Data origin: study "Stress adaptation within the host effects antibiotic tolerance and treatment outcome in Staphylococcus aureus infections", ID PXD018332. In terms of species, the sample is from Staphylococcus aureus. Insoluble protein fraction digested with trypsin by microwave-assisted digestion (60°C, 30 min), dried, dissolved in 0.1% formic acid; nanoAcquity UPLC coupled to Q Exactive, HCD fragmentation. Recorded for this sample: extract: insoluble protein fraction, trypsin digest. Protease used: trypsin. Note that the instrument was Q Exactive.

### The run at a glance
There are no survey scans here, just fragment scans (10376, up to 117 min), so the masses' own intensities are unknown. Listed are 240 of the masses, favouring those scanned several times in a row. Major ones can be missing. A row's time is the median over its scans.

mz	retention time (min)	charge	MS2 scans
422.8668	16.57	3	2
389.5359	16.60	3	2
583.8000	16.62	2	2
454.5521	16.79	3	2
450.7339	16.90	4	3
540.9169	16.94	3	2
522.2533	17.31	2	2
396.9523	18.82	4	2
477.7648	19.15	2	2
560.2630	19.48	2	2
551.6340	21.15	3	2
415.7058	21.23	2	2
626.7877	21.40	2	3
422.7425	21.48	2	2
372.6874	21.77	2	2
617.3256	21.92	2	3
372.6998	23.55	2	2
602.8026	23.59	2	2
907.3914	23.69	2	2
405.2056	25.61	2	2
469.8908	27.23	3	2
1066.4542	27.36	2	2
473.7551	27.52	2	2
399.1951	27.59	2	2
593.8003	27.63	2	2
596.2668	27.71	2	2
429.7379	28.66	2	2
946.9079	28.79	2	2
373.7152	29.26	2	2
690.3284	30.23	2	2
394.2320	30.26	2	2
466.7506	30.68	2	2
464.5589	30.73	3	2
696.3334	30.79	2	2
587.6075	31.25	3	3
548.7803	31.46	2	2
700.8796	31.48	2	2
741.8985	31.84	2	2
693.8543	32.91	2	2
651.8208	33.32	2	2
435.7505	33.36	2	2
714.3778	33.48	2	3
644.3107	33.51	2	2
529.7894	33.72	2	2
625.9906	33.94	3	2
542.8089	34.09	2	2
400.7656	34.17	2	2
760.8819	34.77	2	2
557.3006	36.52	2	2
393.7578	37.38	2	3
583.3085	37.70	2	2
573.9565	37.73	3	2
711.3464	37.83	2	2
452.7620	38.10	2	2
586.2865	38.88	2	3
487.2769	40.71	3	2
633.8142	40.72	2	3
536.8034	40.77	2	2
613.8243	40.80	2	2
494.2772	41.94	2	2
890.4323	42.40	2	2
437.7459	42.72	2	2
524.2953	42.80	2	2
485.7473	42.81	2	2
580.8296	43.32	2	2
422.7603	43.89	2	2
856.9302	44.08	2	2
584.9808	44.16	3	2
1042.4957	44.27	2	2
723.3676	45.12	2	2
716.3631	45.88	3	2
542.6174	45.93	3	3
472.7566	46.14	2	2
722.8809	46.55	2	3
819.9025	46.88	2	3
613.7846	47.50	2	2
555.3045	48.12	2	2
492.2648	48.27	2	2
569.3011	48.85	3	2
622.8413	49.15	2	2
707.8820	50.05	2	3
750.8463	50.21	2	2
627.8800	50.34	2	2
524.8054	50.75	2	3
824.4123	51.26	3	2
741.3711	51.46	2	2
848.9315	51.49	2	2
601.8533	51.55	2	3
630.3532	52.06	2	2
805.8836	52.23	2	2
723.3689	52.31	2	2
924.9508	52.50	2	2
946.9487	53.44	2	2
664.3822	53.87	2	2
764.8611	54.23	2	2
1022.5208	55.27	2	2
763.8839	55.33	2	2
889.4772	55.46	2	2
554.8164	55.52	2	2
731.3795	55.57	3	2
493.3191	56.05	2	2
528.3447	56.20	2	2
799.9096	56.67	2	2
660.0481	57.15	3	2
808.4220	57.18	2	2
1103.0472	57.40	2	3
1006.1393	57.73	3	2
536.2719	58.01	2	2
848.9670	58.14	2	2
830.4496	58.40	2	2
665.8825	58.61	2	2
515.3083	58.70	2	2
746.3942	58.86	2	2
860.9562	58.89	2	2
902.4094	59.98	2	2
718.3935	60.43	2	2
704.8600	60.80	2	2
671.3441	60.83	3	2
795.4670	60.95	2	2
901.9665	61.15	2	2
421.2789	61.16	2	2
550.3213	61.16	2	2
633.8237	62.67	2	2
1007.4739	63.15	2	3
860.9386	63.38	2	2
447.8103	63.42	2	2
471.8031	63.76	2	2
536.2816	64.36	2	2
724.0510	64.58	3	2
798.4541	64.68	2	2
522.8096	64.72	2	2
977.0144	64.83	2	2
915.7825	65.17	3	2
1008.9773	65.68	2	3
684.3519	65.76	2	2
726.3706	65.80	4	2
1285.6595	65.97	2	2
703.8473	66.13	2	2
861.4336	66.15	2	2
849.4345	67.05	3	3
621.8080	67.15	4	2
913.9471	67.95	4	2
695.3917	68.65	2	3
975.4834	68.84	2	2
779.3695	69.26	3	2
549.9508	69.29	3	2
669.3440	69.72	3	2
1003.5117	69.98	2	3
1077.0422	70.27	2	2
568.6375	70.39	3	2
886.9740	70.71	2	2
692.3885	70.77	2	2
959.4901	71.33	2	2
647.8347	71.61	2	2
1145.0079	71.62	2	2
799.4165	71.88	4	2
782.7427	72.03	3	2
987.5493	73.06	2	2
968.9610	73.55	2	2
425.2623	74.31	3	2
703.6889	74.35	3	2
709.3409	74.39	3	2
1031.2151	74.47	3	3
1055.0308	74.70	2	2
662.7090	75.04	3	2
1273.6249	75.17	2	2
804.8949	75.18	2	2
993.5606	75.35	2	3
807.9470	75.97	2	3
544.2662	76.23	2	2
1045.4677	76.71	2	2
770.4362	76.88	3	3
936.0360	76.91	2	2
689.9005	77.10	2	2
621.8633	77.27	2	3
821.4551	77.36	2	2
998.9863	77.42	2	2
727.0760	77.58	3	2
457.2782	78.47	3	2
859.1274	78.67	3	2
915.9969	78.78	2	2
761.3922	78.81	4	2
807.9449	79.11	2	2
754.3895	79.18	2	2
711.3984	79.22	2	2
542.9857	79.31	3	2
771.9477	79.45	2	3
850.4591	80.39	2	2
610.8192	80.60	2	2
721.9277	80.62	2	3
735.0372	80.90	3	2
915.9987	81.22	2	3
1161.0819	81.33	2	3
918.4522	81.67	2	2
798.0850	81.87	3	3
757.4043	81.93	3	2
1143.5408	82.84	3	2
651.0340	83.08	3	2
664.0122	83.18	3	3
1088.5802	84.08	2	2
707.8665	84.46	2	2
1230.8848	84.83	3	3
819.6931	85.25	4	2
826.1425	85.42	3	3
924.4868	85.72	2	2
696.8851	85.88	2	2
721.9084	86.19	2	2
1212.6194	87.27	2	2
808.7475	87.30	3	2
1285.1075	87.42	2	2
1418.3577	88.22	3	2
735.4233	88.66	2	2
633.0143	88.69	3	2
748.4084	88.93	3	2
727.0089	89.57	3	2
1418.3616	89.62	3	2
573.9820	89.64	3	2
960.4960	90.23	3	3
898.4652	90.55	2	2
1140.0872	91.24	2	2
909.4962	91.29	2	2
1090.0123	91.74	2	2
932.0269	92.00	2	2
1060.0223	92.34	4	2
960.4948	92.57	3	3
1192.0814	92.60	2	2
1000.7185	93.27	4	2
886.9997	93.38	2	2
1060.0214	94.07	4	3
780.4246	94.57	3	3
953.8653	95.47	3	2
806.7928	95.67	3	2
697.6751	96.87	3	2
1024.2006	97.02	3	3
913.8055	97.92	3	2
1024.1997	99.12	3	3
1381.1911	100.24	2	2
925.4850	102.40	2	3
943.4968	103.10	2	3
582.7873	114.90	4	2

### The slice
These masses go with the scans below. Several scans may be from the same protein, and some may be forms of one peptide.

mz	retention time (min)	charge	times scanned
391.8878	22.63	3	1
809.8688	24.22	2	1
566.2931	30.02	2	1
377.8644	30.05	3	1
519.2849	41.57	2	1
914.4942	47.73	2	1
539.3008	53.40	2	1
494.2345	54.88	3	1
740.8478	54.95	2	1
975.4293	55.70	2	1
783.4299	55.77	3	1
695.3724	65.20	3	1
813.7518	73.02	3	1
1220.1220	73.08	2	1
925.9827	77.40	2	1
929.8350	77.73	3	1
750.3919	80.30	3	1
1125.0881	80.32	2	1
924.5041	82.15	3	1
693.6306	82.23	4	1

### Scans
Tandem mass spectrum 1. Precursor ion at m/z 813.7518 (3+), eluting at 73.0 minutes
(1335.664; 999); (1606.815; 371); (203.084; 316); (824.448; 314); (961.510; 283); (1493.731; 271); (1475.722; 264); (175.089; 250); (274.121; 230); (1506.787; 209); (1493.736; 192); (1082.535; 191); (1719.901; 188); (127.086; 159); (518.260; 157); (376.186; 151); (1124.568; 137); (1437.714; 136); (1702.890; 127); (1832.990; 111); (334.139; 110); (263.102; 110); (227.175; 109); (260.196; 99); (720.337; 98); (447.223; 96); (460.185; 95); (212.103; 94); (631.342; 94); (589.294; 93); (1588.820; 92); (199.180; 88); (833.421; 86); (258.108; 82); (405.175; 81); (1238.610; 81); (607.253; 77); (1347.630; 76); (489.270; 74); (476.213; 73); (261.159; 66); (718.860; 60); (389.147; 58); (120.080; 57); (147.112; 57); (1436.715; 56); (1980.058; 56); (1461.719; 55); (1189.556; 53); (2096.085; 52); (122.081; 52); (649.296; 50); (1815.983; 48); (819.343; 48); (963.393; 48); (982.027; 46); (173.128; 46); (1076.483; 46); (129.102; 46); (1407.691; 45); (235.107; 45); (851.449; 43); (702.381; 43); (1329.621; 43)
Leading candidate: AMAADFLILGTPNYHGSYSGILK
Certainty: confident
Not ruled out: nothing close
What each peak is:
1335.664 y12
1606.815 y15
203.084 b2
824.448 y8
961.510 y9
1475.722 y14-H2O
175.089 a2
274.121 b3
1493.736 y14
1719.901 y16
376.186 internal DFL
1124.568 y10
1702.890 y16-NH3
1832.990 y17
334.139 internal ADF
263.102 internal DF
227.175 internal LI
260.196 y2
720.337 b7
447.223 internal ADFL
460.185 b5
212.103 internal PN
1588.820 y15-H2O
199.180 internal LI-CO
833.421 b8
258.108 internal AAD
405.175 internal AADF
1238.610 y11
607.253 b6
489.270 internal DFLI
476.213 internal TPNY
261.159 internal FL
718.860 y13 2+
389.147 internal MAAD
120.080 immonium F
147.112 y1
1436.715 y13
1980.058 y18
129.102 y1-H2O
235.107 internal DF-CO
851.449 y16-H2O 2+

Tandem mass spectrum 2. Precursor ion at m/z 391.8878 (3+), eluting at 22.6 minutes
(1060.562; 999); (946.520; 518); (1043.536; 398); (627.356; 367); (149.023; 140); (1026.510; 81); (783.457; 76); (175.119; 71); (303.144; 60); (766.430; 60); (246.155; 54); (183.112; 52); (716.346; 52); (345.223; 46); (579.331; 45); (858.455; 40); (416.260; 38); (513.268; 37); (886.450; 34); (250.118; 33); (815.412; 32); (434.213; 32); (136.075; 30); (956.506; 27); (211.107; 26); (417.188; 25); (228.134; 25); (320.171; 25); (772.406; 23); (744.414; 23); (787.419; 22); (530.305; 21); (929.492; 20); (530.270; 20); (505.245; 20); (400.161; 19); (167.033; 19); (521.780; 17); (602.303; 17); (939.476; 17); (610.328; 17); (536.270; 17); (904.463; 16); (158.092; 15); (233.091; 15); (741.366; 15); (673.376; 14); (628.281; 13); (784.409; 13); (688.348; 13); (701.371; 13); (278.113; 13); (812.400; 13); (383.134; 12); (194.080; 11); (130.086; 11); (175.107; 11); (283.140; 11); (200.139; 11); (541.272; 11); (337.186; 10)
Leading candidate: LNYRPNAVAR
Certainty: confident
Not ruled out: nothing close
What each peak is:
1060.562 y9
946.520 y8
1043.536 y9-NH3
627.356 y6
783.457 y7
175.119 y1
766.430 y7-NH3
246.155 y2
345.223 y3
416.260 y4
250.118 internal NY-CO
434.213 internal NYR
136.075 immonium Y
211.107 b2-NH3
228.134 b2
320.171 internal YR
530.305 y5
929.492 y8-NH3
530.270 b4-NH3
610.328 y6-NH3
158.092 y1-NH3
741.366 b6-NH3
278.113 internal NY
812.400 b7-NH3
283.140 internal PNA
200.139 a2

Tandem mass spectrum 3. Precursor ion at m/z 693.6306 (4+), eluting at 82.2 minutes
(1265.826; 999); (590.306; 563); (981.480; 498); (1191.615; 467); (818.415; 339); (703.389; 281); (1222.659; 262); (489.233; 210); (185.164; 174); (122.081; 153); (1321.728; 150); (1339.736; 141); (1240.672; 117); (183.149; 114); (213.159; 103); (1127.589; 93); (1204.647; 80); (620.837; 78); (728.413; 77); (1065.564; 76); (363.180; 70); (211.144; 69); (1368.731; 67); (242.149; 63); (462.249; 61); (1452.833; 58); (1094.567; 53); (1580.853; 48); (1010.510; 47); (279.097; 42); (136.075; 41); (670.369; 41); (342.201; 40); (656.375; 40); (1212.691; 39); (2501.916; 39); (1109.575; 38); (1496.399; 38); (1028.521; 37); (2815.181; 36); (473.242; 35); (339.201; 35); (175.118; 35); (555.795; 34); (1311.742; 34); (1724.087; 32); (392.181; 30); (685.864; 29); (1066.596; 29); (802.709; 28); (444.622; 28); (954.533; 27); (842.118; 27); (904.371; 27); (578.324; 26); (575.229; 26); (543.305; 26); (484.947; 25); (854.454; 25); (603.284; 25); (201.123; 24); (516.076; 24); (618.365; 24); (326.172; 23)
Leading candidate: LVEMVRPQLSSVIQPLYDIGAVGMR
Certainty: confident
Not ruled out: nothing close
What each peak is:
590.306 y6
981.480 y9
1191.615 y11
818.415 y8
703.389 y7
1222.659 b11-H2O
489.233 internal PLYD
185.164 a2
1321.728 b12-H2O
1339.736 b12
1240.672 b11
183.149 internal PL-CO
213.159 b2
620.837 b11 2+
728.413 b6
363.180 y3
211.144 internal PL
242.149 internal QL
462.249 y4
1452.833 b13
1094.567 y10
279.097 internal YD
136.075 immonium Y
670.369 b12 2+
342.201 b3
473.242 b4
339.201 internal PQL
175.118 y1
1311.742 a12
392.181 internal LYD
1066.596 b9
201.123 internal LS

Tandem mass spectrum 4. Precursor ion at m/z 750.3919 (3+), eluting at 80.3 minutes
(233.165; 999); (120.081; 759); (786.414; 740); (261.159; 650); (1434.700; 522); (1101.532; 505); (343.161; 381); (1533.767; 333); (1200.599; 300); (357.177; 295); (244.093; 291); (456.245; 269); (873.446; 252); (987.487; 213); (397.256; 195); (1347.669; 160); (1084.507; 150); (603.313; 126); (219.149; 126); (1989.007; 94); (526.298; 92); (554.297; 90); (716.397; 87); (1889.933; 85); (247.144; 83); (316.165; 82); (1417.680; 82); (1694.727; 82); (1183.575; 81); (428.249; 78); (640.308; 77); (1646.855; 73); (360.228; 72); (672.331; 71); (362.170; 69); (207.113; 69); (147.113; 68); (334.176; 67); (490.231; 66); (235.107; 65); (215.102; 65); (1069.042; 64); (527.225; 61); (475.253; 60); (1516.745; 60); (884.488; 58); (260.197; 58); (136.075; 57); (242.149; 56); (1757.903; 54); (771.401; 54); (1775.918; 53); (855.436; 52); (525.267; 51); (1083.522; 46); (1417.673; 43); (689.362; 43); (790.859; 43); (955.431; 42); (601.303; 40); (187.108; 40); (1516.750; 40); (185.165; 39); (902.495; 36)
Leading candidate: LFVDQIVSFVNNSPYEHLK
Certainty: confident
Not ruled out: nothing close
What each peak is:
233.165 a2
120.081 immonium F
786.414 y6
261.159 b2
1434.700 y12
1101.532 y9
343.161 internal VDQ
1533.767 y13
1200.599 y10
357.177 internal DQI
244.093 internal DQ
456.245 internal VDQI
873.446 y7
987.487 y8
397.256 y3
1347.669 y11
1084.507 y9-NH3
603.313 b5
219.149 internal FV-CO
1989.007 y17
526.298 y4
716.397 b6
1889.933 y16
247.144 internal FV
316.165 internal VSF-H2O
1183.575 y10-NH3
428.249 internal QIVS
640.308 internal PYEHL
1646.855 y14
360.228 b3
672.331 y5-NH3
362.170 internal FVD
207.113 internal SF-CO
147.113 y1
334.176 internal VSF
490.231 internal FVDQ
235.107 internal SF
215.102 internal VD
527.225 internal PYEH
475.253 b4
1516.745 y13-NH3
884.488 b8-H2O
260.197 y2
136.075 immonium Y
242.149 internal QI
855.436 y7-H2O
1083.522 y9-H2O
1417.673 y12-NH3
689.362 y5
187.108 internal VS
902.495 b8

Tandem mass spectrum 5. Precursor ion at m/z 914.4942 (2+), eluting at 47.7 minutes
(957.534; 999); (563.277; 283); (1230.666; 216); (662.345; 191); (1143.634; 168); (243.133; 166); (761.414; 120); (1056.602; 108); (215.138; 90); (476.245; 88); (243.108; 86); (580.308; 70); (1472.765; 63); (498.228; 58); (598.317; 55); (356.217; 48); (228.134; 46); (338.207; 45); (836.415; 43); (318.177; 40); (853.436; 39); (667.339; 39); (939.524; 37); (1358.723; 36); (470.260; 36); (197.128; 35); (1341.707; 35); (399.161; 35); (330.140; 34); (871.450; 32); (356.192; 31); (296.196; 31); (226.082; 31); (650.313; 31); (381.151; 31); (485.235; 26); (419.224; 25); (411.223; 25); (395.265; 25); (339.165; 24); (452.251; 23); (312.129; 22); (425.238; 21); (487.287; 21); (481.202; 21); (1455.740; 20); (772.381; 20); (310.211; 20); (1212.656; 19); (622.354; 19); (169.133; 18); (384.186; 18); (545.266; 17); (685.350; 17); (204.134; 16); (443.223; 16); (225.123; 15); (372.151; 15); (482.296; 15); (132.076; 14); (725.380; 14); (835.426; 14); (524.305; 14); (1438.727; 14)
Leading candidate: ELINQSSVPVVVSGTNGK
Certainty: confident
Not ruled out: nothing close
What each peak is:
957.534 y10
563.277 y6
1230.666 y13
662.345 y7
1143.634 y12
243.133 b2
761.414 y8
1056.602 y11
215.138 a2
476.245 y5
243.108 internal NQ
580.308 b5-H2O
1472.765 y15
598.317 b5
356.217 b3
228.134 internal IN
338.207 b3-H2O
318.177 y3
853.436 b8-H2O
667.339 b6-H2O
939.524 y10-H2O
1358.723 y14
470.260 b4
197.128 internal VP
1341.707 y14-NH3
330.140 internal NQS
871.450 b8
356.192 internal INQ
296.196 internal VPV
419.224 y4
395.265 internal VPVV
452.251 b4-H2O
312.129 internal NQS-H2O
1455.740 y15-NH3
772.381 b7
1212.656 y13-H2O
169.133 internal VP-CO
545.266 y6-H2O
685.350 b6
204.134 y2
443.223 internal INQS
225.123 b2-H2O
482.296 internal PVVVS

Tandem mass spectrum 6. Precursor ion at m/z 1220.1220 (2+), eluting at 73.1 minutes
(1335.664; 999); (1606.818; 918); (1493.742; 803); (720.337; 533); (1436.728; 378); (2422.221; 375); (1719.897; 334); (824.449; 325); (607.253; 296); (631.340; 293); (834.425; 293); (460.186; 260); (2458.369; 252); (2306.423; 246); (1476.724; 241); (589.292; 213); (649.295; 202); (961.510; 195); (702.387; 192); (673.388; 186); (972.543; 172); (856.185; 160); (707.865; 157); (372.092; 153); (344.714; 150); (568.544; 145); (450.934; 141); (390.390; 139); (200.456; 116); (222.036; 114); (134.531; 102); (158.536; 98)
Same neutral mass as scan 1, in a different charge state and at about the same time. Recurring here: scan 1's b7, y8, y9, y12, y13, y14, y15 and y16.
Leading candidate: AMAADFLILGTPNYHGSYSGILK
Certainty: probable
Not ruled out: nothing close
What each peak is:
1335.664 y12
1606.818 y15
1493.742 y14
720.337 b7
1436.728 y13
1719.897 y16
824.449 y8
607.253 b6
460.186 b5
1476.724 y14-NH3
961.510 y9

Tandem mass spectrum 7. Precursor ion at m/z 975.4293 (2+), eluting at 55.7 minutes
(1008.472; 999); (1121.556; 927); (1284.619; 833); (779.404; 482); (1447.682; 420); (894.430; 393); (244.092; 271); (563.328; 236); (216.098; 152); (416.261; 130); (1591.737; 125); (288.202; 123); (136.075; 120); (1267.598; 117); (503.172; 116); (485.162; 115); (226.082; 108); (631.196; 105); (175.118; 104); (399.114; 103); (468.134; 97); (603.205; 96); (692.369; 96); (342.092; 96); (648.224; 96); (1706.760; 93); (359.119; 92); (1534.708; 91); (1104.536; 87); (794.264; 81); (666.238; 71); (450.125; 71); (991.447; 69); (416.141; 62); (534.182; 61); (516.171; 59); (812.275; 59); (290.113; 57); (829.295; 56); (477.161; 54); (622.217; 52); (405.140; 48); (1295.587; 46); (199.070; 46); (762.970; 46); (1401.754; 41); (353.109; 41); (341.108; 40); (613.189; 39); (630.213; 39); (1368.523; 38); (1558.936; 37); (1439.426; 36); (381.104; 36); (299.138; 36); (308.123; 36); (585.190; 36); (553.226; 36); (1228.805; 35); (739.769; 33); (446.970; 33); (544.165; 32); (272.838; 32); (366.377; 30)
Leading candidate: NEDGSYYLNDSEFQLR
Certainty: confident
Not ruled out: nothing close
What each peak is:
1008.472 y8
1121.556 y9
1284.619 y10
779.404 y6
1447.682 y11
894.430 y7
244.092 b2
563.328 y4
216.098 a2
416.261 y3
1591.737 y13
288.202 y2
136.075 immonium Y
1267.598 y10-NH3
503.172 b5
485.162 b5-H2O
226.082 b2-H2O
175.118 y1
399.114 b4-NH3
692.369 y5
342.092 b3-NH3
648.224 b6-H2O
1706.760 y14
359.119 b3
1534.708 y12
1104.536 y9-NH3
666.238 b6
991.447 y8-NH3
416.141 b4
812.275 b7-NH3
290.113 internal GSY-H2O
829.295 b7
341.108 b3-H2O
308.123 internal GSY

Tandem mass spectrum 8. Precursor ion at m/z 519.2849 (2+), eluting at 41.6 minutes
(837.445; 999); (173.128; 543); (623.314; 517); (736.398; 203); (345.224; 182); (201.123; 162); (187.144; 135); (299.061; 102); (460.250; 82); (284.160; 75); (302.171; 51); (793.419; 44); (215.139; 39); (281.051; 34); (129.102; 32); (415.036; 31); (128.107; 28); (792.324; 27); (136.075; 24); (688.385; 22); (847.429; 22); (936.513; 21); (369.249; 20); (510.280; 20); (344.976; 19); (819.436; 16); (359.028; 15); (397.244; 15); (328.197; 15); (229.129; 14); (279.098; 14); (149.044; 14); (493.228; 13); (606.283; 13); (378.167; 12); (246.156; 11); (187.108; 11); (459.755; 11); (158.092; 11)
Leading candidate: TVTIYDVAR
Certainty: confident
Not ruled out: nothing close
What each peak is:
837.445 y7
173.128 a2
623.314 y5
736.398 y6
345.224 y3
201.123 b2
187.144 internal TI-CO
460.250 y4
284.160 b3-H2O
302.171 b3
215.139 internal TI
136.075 immonium Y
936.513 y8
510.280 prec-H2O 2+
819.436 y7-H2O
397.244 b4-H2O
328.197 y3-NH3
229.129 y2-NH3
279.098 internal YD
493.228 internal TIYD
606.283 y5-NH3
378.167 internal YDV
246.156 y2
459.755 y8-H2O 2+
158.092 y1-NH3

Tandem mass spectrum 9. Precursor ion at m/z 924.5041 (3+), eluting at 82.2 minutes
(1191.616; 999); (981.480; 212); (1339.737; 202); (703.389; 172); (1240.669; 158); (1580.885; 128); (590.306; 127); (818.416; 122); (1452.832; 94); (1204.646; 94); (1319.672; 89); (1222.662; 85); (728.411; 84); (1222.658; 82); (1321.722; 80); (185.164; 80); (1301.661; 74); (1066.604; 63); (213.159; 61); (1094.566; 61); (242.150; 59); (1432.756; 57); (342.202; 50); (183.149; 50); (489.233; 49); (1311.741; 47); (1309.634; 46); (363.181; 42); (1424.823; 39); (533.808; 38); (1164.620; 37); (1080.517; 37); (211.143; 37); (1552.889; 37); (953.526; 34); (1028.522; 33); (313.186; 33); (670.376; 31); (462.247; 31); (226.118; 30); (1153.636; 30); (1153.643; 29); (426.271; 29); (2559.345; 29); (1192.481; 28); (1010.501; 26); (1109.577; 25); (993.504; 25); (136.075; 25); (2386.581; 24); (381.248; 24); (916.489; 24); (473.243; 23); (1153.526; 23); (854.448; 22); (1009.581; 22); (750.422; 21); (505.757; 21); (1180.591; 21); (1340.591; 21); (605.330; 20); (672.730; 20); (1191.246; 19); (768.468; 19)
Same neutral mass as scan 3, in a different charge state and at about the same time. The peaks in common include scan 3's y3, y4, y6, y7, y8, y9, y10 and y11.
Leading candidate: LVEMVRPQLSSVIQPLYDIGAVGMR
Certainty: confident
Not ruled out: nothing close
What each peak is:
1191.616 y11
981.480 y9
1339.737 b12
703.389 y7
1240.669 b11
1580.885 b14
590.306 y6
818.416 y8
1452.832 b13
1319.672 y12
1222.662 b11-H2O
728.411 b6
1321.722 b12-H2O
185.164 a2
1301.661 y12-H2O
1066.604 b9
213.159 b2
1094.566 y10
242.150 internal QL
1432.756 y13
342.202 b3
183.149 internal PL-CO
489.233 internal PLYD
1311.741 a12
363.181 y3
1424.823 a13
533.808 b9 2+
211.143 internal PL
1552.889 a14
953.526 b8
670.376 b12 2+
462.247 y4
226.118 internal PQ
1153.643 b10
2559.345 y23
136.075 immonium Y
473.243 b4

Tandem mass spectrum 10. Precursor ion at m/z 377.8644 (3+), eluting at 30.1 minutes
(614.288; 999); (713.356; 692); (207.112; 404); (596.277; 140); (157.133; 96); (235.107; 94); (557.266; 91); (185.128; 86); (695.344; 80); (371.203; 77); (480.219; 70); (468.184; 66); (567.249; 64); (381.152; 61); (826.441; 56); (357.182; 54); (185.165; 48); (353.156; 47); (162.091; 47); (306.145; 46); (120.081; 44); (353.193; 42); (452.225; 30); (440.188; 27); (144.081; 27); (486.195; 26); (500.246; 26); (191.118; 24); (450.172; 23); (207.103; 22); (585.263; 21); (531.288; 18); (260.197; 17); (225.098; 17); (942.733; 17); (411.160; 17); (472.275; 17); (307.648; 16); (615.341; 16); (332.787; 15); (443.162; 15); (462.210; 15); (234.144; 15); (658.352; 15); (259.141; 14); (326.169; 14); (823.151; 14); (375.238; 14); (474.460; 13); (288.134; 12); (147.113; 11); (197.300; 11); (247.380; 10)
Leading candidate: SFALVGGEHSK
Certainty: confident
Not ruled out: nothing close
What each peak is:
614.288 y6
713.356 y7
207.112 a2
596.277 y6-H2O
157.133 internal AL-CO
235.107 b2
557.266 y5
185.128 internal AL
695.344 y7-H2O
371.203 y3
381.152 internal GGEH
826.441 y8
357.182 y7 2+
306.145 b3
120.081 immonium F
353.193 y3-H2O
500.246 y4
225.098 internal HS
411.160 internal GEHS
307.648 y6 2+
234.144 y2
288.134 b3-H2O
147.113 y1

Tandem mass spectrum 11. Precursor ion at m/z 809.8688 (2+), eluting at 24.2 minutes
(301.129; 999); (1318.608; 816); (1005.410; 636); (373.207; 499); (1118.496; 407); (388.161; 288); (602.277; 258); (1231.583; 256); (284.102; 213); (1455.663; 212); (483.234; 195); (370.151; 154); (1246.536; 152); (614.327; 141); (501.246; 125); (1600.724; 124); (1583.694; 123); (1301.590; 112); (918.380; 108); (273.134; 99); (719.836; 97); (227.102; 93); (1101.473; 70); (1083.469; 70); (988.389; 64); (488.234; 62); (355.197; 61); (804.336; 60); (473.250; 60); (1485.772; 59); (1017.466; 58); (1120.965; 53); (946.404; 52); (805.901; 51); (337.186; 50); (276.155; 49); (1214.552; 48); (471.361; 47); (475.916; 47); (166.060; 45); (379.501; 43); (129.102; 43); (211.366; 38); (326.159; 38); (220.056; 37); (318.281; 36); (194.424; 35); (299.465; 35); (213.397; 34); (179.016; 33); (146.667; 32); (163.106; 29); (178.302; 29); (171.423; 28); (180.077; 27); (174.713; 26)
Leading candidate: YHSIISNSDNDPEK
Certainty: confident
Not ruled out: nothing close
What each peak is:
301.129 b2
1318.608 y12
1005.410 y9
373.207 y3
1118.496 y10
388.161 b3
602.277 y5
1231.583 y11
1455.663 y13
483.234 b4-H2O
370.151 b3-H2O
1246.536 b11
614.327 b5
501.246 b4
1301.590 y12-NH3
918.380 y8
273.134 a2
227.102 internal PE
1101.473 y10-NH3
988.389 y9-NH3
488.234 y4
355.197 y3-H2O
804.336 y7
473.250 a4
1017.466 b9
276.155 y2
1214.552 y11-NH3
129.102 y1-H2O

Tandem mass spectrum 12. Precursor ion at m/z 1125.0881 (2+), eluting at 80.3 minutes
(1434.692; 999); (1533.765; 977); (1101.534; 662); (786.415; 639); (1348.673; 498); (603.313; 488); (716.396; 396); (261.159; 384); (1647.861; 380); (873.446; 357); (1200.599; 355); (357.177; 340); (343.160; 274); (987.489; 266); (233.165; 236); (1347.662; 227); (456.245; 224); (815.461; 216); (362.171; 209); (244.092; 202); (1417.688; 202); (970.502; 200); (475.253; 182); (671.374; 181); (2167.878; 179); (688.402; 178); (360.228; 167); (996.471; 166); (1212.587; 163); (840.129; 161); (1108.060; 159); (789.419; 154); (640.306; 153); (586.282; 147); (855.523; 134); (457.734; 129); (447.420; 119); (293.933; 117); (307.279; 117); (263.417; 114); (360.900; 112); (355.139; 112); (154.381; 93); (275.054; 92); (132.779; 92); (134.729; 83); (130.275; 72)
Same neutral mass as scan 4, at another charge and at about the same time. The peaks in common include scan 4's y6, y7, y8, y9, y10, y11, y12 and y13.
Leading candidate: LFVDQIVSFVNNSPYEHLK
Certainty: confident
Not ruled out: nothing close
What each peak is:
1434.692 y12
1533.765 y13
1101.534 y9
786.415 y6
603.313 b5
716.396 b6
261.159 b2
873.446 y7
1200.599 y10
357.177 internal DQI
343.160 internal VDQ
987.489 y8
233.165 a2
1347.662 y11
456.245 internal VDQI
815.461 b7
362.171 internal FVD
244.092 internal DQ
475.253 b4
688.402 a6
360.228 b3
640.306 internal PYEHL
586.282 b5-NH3

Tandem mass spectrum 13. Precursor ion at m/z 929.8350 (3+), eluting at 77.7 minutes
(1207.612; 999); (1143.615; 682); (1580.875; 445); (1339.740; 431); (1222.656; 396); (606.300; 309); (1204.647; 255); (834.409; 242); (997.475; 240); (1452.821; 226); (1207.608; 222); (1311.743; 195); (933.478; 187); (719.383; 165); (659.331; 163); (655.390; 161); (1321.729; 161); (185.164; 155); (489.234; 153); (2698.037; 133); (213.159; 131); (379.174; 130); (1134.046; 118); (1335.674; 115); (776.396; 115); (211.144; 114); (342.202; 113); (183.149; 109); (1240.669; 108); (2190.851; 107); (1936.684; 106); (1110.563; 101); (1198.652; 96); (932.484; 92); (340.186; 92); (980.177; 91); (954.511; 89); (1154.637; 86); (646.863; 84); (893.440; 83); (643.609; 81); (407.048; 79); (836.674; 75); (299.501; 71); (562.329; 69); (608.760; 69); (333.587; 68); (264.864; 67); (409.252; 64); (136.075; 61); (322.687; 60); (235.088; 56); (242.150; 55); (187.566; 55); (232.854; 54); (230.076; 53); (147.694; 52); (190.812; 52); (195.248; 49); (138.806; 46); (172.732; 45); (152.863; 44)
Against scan 3, this peptide measures about 15.99 Da heavier. Recurring here: that scan's b2, b3, b11, b12 and b13. Shifted by that mass: scan 3's y3 to 379.174, y6 to 606.300, y7 to 719.383, y8 to 834.409, y9 to 997.475.
Leading candidate: LVEMVRPQLSSVIQPLYDIGAVGM[Oxidation]R
Certainty: confident
Not ruled out: nothing close
What each peak is:
1207.612 y11
1143.615 y11-CH4SO
1580.875 b14
1339.740 b12
1222.656 b11-H2O
606.300 y6
834.409 y8
997.475 y9
1452.821 b13
1311.743 a12
933.478 y9-CH4SO
719.383 y7
659.331 y12-H2O 2+
655.390 y7-CH4SO
1321.729 b12-H2O
185.164 a2
489.234 internal PLYD
213.159 b2
379.174 y3
1335.674 y12
211.144 internal PL
342.202 b3
183.149 internal PL-CO
1240.669 b11
1110.563 y10
136.075 immonium Y
242.150 internal QL

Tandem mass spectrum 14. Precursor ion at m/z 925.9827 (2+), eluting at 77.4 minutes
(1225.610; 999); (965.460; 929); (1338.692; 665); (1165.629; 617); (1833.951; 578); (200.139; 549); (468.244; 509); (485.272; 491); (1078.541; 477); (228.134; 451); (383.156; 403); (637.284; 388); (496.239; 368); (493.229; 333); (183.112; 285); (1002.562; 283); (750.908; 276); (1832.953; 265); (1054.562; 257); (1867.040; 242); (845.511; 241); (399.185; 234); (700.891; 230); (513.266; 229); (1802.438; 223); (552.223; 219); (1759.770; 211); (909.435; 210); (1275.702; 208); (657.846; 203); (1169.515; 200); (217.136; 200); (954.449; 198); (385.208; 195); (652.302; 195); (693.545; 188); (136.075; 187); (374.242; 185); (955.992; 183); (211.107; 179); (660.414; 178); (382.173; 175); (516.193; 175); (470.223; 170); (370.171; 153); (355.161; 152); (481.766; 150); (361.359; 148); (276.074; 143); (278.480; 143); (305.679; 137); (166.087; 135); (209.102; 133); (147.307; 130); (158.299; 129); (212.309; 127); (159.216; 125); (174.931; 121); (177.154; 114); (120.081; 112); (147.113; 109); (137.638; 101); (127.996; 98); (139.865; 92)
Leading candidate: QVDGIIFLGGTITEEMK
Certainty: probable
Not ruled out: nothing close
What each peak is:
1225.610 y11
965.460 y9
1338.692 y12
200.139 a2
485.272 a5
1078.541 y10
228.134 b2
383.156 b4-NH3
637.284 y5
496.239 b5-NH3
513.266 b5
385.208 internal VDGI
374.242 internal IIF
211.107 b2-NH3
382.173 b4-H2O
120.081 immonium F
147.113 y1

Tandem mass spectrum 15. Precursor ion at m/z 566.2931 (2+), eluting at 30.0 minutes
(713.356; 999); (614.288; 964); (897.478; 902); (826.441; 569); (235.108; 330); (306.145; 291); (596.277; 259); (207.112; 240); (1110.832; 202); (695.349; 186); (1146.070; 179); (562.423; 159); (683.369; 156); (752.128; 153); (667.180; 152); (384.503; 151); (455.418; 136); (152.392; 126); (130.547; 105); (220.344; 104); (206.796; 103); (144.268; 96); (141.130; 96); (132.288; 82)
The same neutral mass as scan 10, at another charge and at about the same time. The peaks in common include scan 10's b2, b3, y6, y7 and y8.
Leading candidate: SFALVGGEHSK
Certainty: probable
Not ruled out: nothing close
What each peak is:
713.356 y7
614.288 y6
897.478 y9
826.441 y8
235.108 b2
306.145 b3
596.277 y6-H2O
207.112 a2
695.349 y7-H2O

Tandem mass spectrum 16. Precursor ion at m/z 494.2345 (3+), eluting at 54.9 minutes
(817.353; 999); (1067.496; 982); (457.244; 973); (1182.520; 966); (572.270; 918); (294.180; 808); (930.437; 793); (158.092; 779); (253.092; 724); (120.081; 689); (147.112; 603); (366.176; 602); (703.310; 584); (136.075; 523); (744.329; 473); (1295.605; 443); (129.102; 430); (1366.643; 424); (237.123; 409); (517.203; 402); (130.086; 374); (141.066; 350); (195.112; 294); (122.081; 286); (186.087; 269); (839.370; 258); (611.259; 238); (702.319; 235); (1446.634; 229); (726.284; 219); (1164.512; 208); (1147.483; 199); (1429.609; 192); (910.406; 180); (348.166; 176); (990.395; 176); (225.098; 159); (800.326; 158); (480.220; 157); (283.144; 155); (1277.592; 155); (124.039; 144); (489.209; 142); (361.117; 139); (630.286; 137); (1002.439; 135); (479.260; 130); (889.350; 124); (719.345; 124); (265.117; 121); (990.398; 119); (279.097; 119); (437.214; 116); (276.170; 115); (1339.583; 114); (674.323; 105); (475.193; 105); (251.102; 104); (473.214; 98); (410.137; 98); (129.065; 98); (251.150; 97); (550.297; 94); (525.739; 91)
Leading candidate: NALDHLNMDYFK
Certainty: confident
Not ruled out: nothing close
What each peak is:
817.353 y6
1067.496 y8
457.244 y3
1182.520 y9
572.270 y4
294.180 y2
930.437 y7
158.092 a2
253.092 internal DH
120.081 immonium F
147.112 y1
366.176 internal LDH
703.310 y5
136.075 immonium Y
1295.605 y10
129.102 y1-H2O
1366.643 y11
130.086 y1-NH3
186.087 b2
1164.512 y9-H2O
225.098 internal DH-CO
800.326 y6-NH3
480.220 internal DHLN
1277.592 y10-H2O
361.117 internal NMD
479.260 internal LDHL
279.097 internal DY
437.214 internal ALDH
276.170 y2-H2O
251.102 internal DY-CO
410.137 internal MDY
251.150 internal HL
525.739 y8-NH3 2+

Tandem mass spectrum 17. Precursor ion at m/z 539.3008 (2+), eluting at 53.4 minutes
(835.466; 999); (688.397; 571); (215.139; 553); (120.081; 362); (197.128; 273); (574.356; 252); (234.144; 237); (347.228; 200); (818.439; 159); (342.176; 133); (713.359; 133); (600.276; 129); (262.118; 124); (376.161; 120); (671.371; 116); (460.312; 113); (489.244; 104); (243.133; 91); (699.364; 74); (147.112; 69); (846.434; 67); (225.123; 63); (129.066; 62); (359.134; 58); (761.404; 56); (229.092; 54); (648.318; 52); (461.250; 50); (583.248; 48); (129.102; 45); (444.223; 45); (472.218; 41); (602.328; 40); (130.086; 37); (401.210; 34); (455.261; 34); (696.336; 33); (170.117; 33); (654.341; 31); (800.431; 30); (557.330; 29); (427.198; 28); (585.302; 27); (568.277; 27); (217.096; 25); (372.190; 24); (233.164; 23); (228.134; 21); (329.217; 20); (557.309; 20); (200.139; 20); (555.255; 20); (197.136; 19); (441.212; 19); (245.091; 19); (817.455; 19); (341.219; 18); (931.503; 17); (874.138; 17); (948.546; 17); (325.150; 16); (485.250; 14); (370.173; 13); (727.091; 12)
Leading candidate: EIFNNLLSK
Certainty: confident
Not ruled out: nothing close
What each peak is:
835.466 y7
688.397 y6
215.139 a2
120.081 immonium F
574.356 y5
234.144 y2
347.228 y3
818.439 y7-NH3
342.176 internal NNL
713.359 b6-H2O
600.276 b5-H2O
262.118 internal FN
376.161 internal FNN
671.371 y6-NH3
460.312 y4
489.244 internal IFNN
243.133 b2
147.112 y1
225.123 b2-H2O
229.092 internal NN
129.102 y1-H2O
130.086 y1-NH3
455.261 internal NNLL
557.330 y5-NH3
372.190 b3-H2O
228.134 internal NL
329.217 y3-H2O
200.139 internal NL-CO
817.455 y7-H2O
341.219 internal NLL
948.546 y8

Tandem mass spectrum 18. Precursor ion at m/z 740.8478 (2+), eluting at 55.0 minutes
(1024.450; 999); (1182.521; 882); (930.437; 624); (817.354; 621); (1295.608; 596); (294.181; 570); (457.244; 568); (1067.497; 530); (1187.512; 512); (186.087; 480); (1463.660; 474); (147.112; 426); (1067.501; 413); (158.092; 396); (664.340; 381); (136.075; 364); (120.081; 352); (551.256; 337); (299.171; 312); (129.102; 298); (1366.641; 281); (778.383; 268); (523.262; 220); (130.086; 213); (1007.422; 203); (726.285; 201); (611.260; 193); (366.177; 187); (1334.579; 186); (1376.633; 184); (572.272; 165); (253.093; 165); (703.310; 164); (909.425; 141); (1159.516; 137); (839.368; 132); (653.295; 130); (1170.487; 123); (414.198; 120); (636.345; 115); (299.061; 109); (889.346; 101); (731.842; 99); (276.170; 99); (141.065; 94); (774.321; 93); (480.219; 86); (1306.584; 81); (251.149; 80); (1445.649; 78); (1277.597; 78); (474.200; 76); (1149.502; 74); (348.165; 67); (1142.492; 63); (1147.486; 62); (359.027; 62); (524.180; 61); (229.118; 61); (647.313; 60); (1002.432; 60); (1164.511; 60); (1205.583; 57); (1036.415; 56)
Same neutral mass as scan 16, at another charge and at about the same time. Shared peaks include that scan's y4, y5, y6, y7, y8, y9, y10 and y11.
Leading candidate: NALDHLNMDYFK
Certainty: confident
Not ruled out: nothing close
What each peak is:
1024.450 b9
1182.521 y9
930.437 y7
817.354 y6
1295.608 y10
294.181 y2
457.244 y3
1067.497 y8
1187.512 b10
186.087 b2
147.112 y1
158.092 a2
664.340 b6
136.075 immonium Y
120.081 immonium F
551.256 b5
299.171 b3
129.102 y1-H2O
1366.641 y11
778.383 b7
523.262 a5
130.086 y1-NH3
1007.422 b9-NH3
366.177 internal LDH
1334.579 b11
572.272 y4
253.093 internal DH
703.310 y5
909.425 b8
1159.516 a10
1170.487 b10-NH3
414.198 b4
636.345 a6
731.842 prec-H2O 2+
276.170 y2-H2O
480.219 internal DHLN
1306.584 a11
251.149 internal HL
1277.597 y10-H2O
474.200 internal LNMD
524.180 internal NMDY
229.118 internal LD
647.313 b6-NH3
1164.511 y9-H2O

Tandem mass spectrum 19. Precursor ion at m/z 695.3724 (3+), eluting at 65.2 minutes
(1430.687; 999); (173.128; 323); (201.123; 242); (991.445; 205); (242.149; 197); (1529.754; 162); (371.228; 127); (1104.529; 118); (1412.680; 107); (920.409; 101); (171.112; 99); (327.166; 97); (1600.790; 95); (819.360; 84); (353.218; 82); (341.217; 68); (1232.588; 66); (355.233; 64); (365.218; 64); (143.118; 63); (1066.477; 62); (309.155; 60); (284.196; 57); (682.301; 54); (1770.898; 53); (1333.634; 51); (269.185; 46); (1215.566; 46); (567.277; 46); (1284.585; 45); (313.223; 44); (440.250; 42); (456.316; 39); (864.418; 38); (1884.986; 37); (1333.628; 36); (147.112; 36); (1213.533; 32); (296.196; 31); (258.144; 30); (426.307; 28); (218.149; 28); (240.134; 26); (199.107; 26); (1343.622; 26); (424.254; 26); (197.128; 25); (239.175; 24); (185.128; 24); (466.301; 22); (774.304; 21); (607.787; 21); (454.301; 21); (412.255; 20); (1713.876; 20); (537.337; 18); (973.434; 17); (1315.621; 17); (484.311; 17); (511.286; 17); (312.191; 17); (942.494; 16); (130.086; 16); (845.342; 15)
Leading candidate: SLLGIAVPTQIATHDSDFAK
Certainty: confident
Not ruled out: nothing close
What each peak is:
1430.687 y13
173.128 a2
201.123 b2
991.445 y9
242.149 internal QI
1529.754 y14
371.228 b4
1104.529 y10
1412.680 y13-H2O
920.409 y8
171.112 internal LG
327.166 internal PTQ
1600.790 y15
819.360 y7
353.218 b4-H2O
341.217 internal GIAV
1232.588 y11
355.233 internal LGIA
365.218 y3
143.118 internal LG-CO
309.155 internal PTQ-H2O
284.196 internal LLG
682.301 y6
1770.898 y17
1333.634 y12
1215.566 y11-NH3
567.277 y5
440.250 internal PTQI
456.316 a5
147.112 y1
296.196 b3-H2O
218.149 y2
199.107 internal PT
197.128 internal VP
185.128 internal IA
466.301 b5-H2O
607.787 y11-H2O 2+
1713.876 y16
537.337 b6-H2O
973.434 y9-H2O
1315.621 y12-H2O
484.311 b5
511.286 internal PTQIA
942.494 y18 2+
130.086 y1-NH3

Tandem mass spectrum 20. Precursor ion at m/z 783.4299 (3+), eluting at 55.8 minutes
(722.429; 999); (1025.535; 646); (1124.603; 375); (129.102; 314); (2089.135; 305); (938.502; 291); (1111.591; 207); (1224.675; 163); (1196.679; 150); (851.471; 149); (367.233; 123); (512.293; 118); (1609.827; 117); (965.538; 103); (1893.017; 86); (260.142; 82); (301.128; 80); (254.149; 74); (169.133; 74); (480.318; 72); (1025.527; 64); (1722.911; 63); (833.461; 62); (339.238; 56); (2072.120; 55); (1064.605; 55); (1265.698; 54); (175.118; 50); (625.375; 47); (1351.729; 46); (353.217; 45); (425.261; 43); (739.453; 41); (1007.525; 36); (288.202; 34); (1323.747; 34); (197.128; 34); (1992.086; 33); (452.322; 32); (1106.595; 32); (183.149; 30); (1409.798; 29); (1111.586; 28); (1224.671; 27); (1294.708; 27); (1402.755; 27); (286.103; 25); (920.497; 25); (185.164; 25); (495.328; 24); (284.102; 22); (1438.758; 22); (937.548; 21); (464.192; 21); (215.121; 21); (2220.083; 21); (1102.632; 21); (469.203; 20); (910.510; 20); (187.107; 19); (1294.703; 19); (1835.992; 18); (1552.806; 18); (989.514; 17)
Leading candidate: MKPVGLIGNSGGIVSSEPLSHLR
Certainty: confident
Not ruled out: nothing close
What each peak is:
722.429 y6
1025.535 y9
1124.603 y10
2089.135 y21
938.502 y8
1111.591 b12
1224.675 b13
1196.679 a13
851.471 y7
367.233 internal PVGL
512.293 y4
1609.827 y16
1893.017 y19
260.142 b2
254.149 internal PVG
169.133 internal PV-CO
480.318 internal PVGLI
1722.911 y17
833.461 y7-H2O
2072.120 y21-NH3
175.118 y1
625.375 y5
1351.729 y13
425.261 y3
739.453 b7
1007.525 y9-H2O
288.202 y2
1323.747 b14
197.128 internal PV
1992.086 y20
1106.595 y10-H2O
1294.708 y12
920.497 y8-H2O
1438.758 y14
910.510 b9
187.107 internal VS
1835.992 y18
1552.806 y15

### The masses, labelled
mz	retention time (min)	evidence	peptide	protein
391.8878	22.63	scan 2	LNYRPNAVAR	ccpA
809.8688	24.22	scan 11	YHSIISNSDNDPEK	ccpA
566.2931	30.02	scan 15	SFALVGGEHSK	ccpA
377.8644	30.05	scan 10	SFALVGGEHSK	ccpA
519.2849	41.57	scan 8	TVTIYDVAR	ccpA
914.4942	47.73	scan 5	ELINQSSVPVVVSGTNGK	ccpA
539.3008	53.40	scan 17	EIFNNLLSK	ccpA
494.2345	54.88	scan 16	NALDHLNMDYFK	azo1
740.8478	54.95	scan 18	NALDHLNMDYFK	azo1
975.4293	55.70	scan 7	NEDGSYYLNDSEFQLR	azo1
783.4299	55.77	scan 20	MKPVGLIGNSGGIVSSEPLSHLR	azo1
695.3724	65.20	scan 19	SLLGIAVPTQIATHDSDFAK	azo1
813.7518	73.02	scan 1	AMAADFLILGTPNYHGSYSGILK	azo1
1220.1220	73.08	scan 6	AMAADFLILGTPNYHGSYSGILK	azo1
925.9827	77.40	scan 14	QVDGIIFLGGTITEEMK	ccpA
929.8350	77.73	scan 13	LVEMVRPQLSSVIQPLYDIGAVGM[Oxidation]R	ccpA
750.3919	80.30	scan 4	LFVDQIVSFVNNSPYEHLK	azo1
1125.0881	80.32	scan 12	LFVDQIVSFVNNSPYEHLK	azo1
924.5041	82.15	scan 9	LVEMVRPQLSSVIQPLYDIGAVGMR	ccpA
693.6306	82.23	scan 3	LVEMVRPQLSSVIQPLYDIGAVGMR	ccpA

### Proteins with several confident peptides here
- Scans 1, 4, 6, 7, 12, 16, 18, 19 and 20: 6 peptides of FMN-dependent NADPH-azoreductase (azo1, Q50H63). These scans cover residues 70-127, 132-167 and 170-188 of its 188 residues.
- Scans 2, 3, 5, 8, 9, 10, 11, 13, 14, 15 and 17: 8 peptides of Catabolite control protein A (ccpA, P67655). These scans cover residues 2-10, 44-53, 91-104, 107-150, 179-189 and 276-300 of its 329 residues.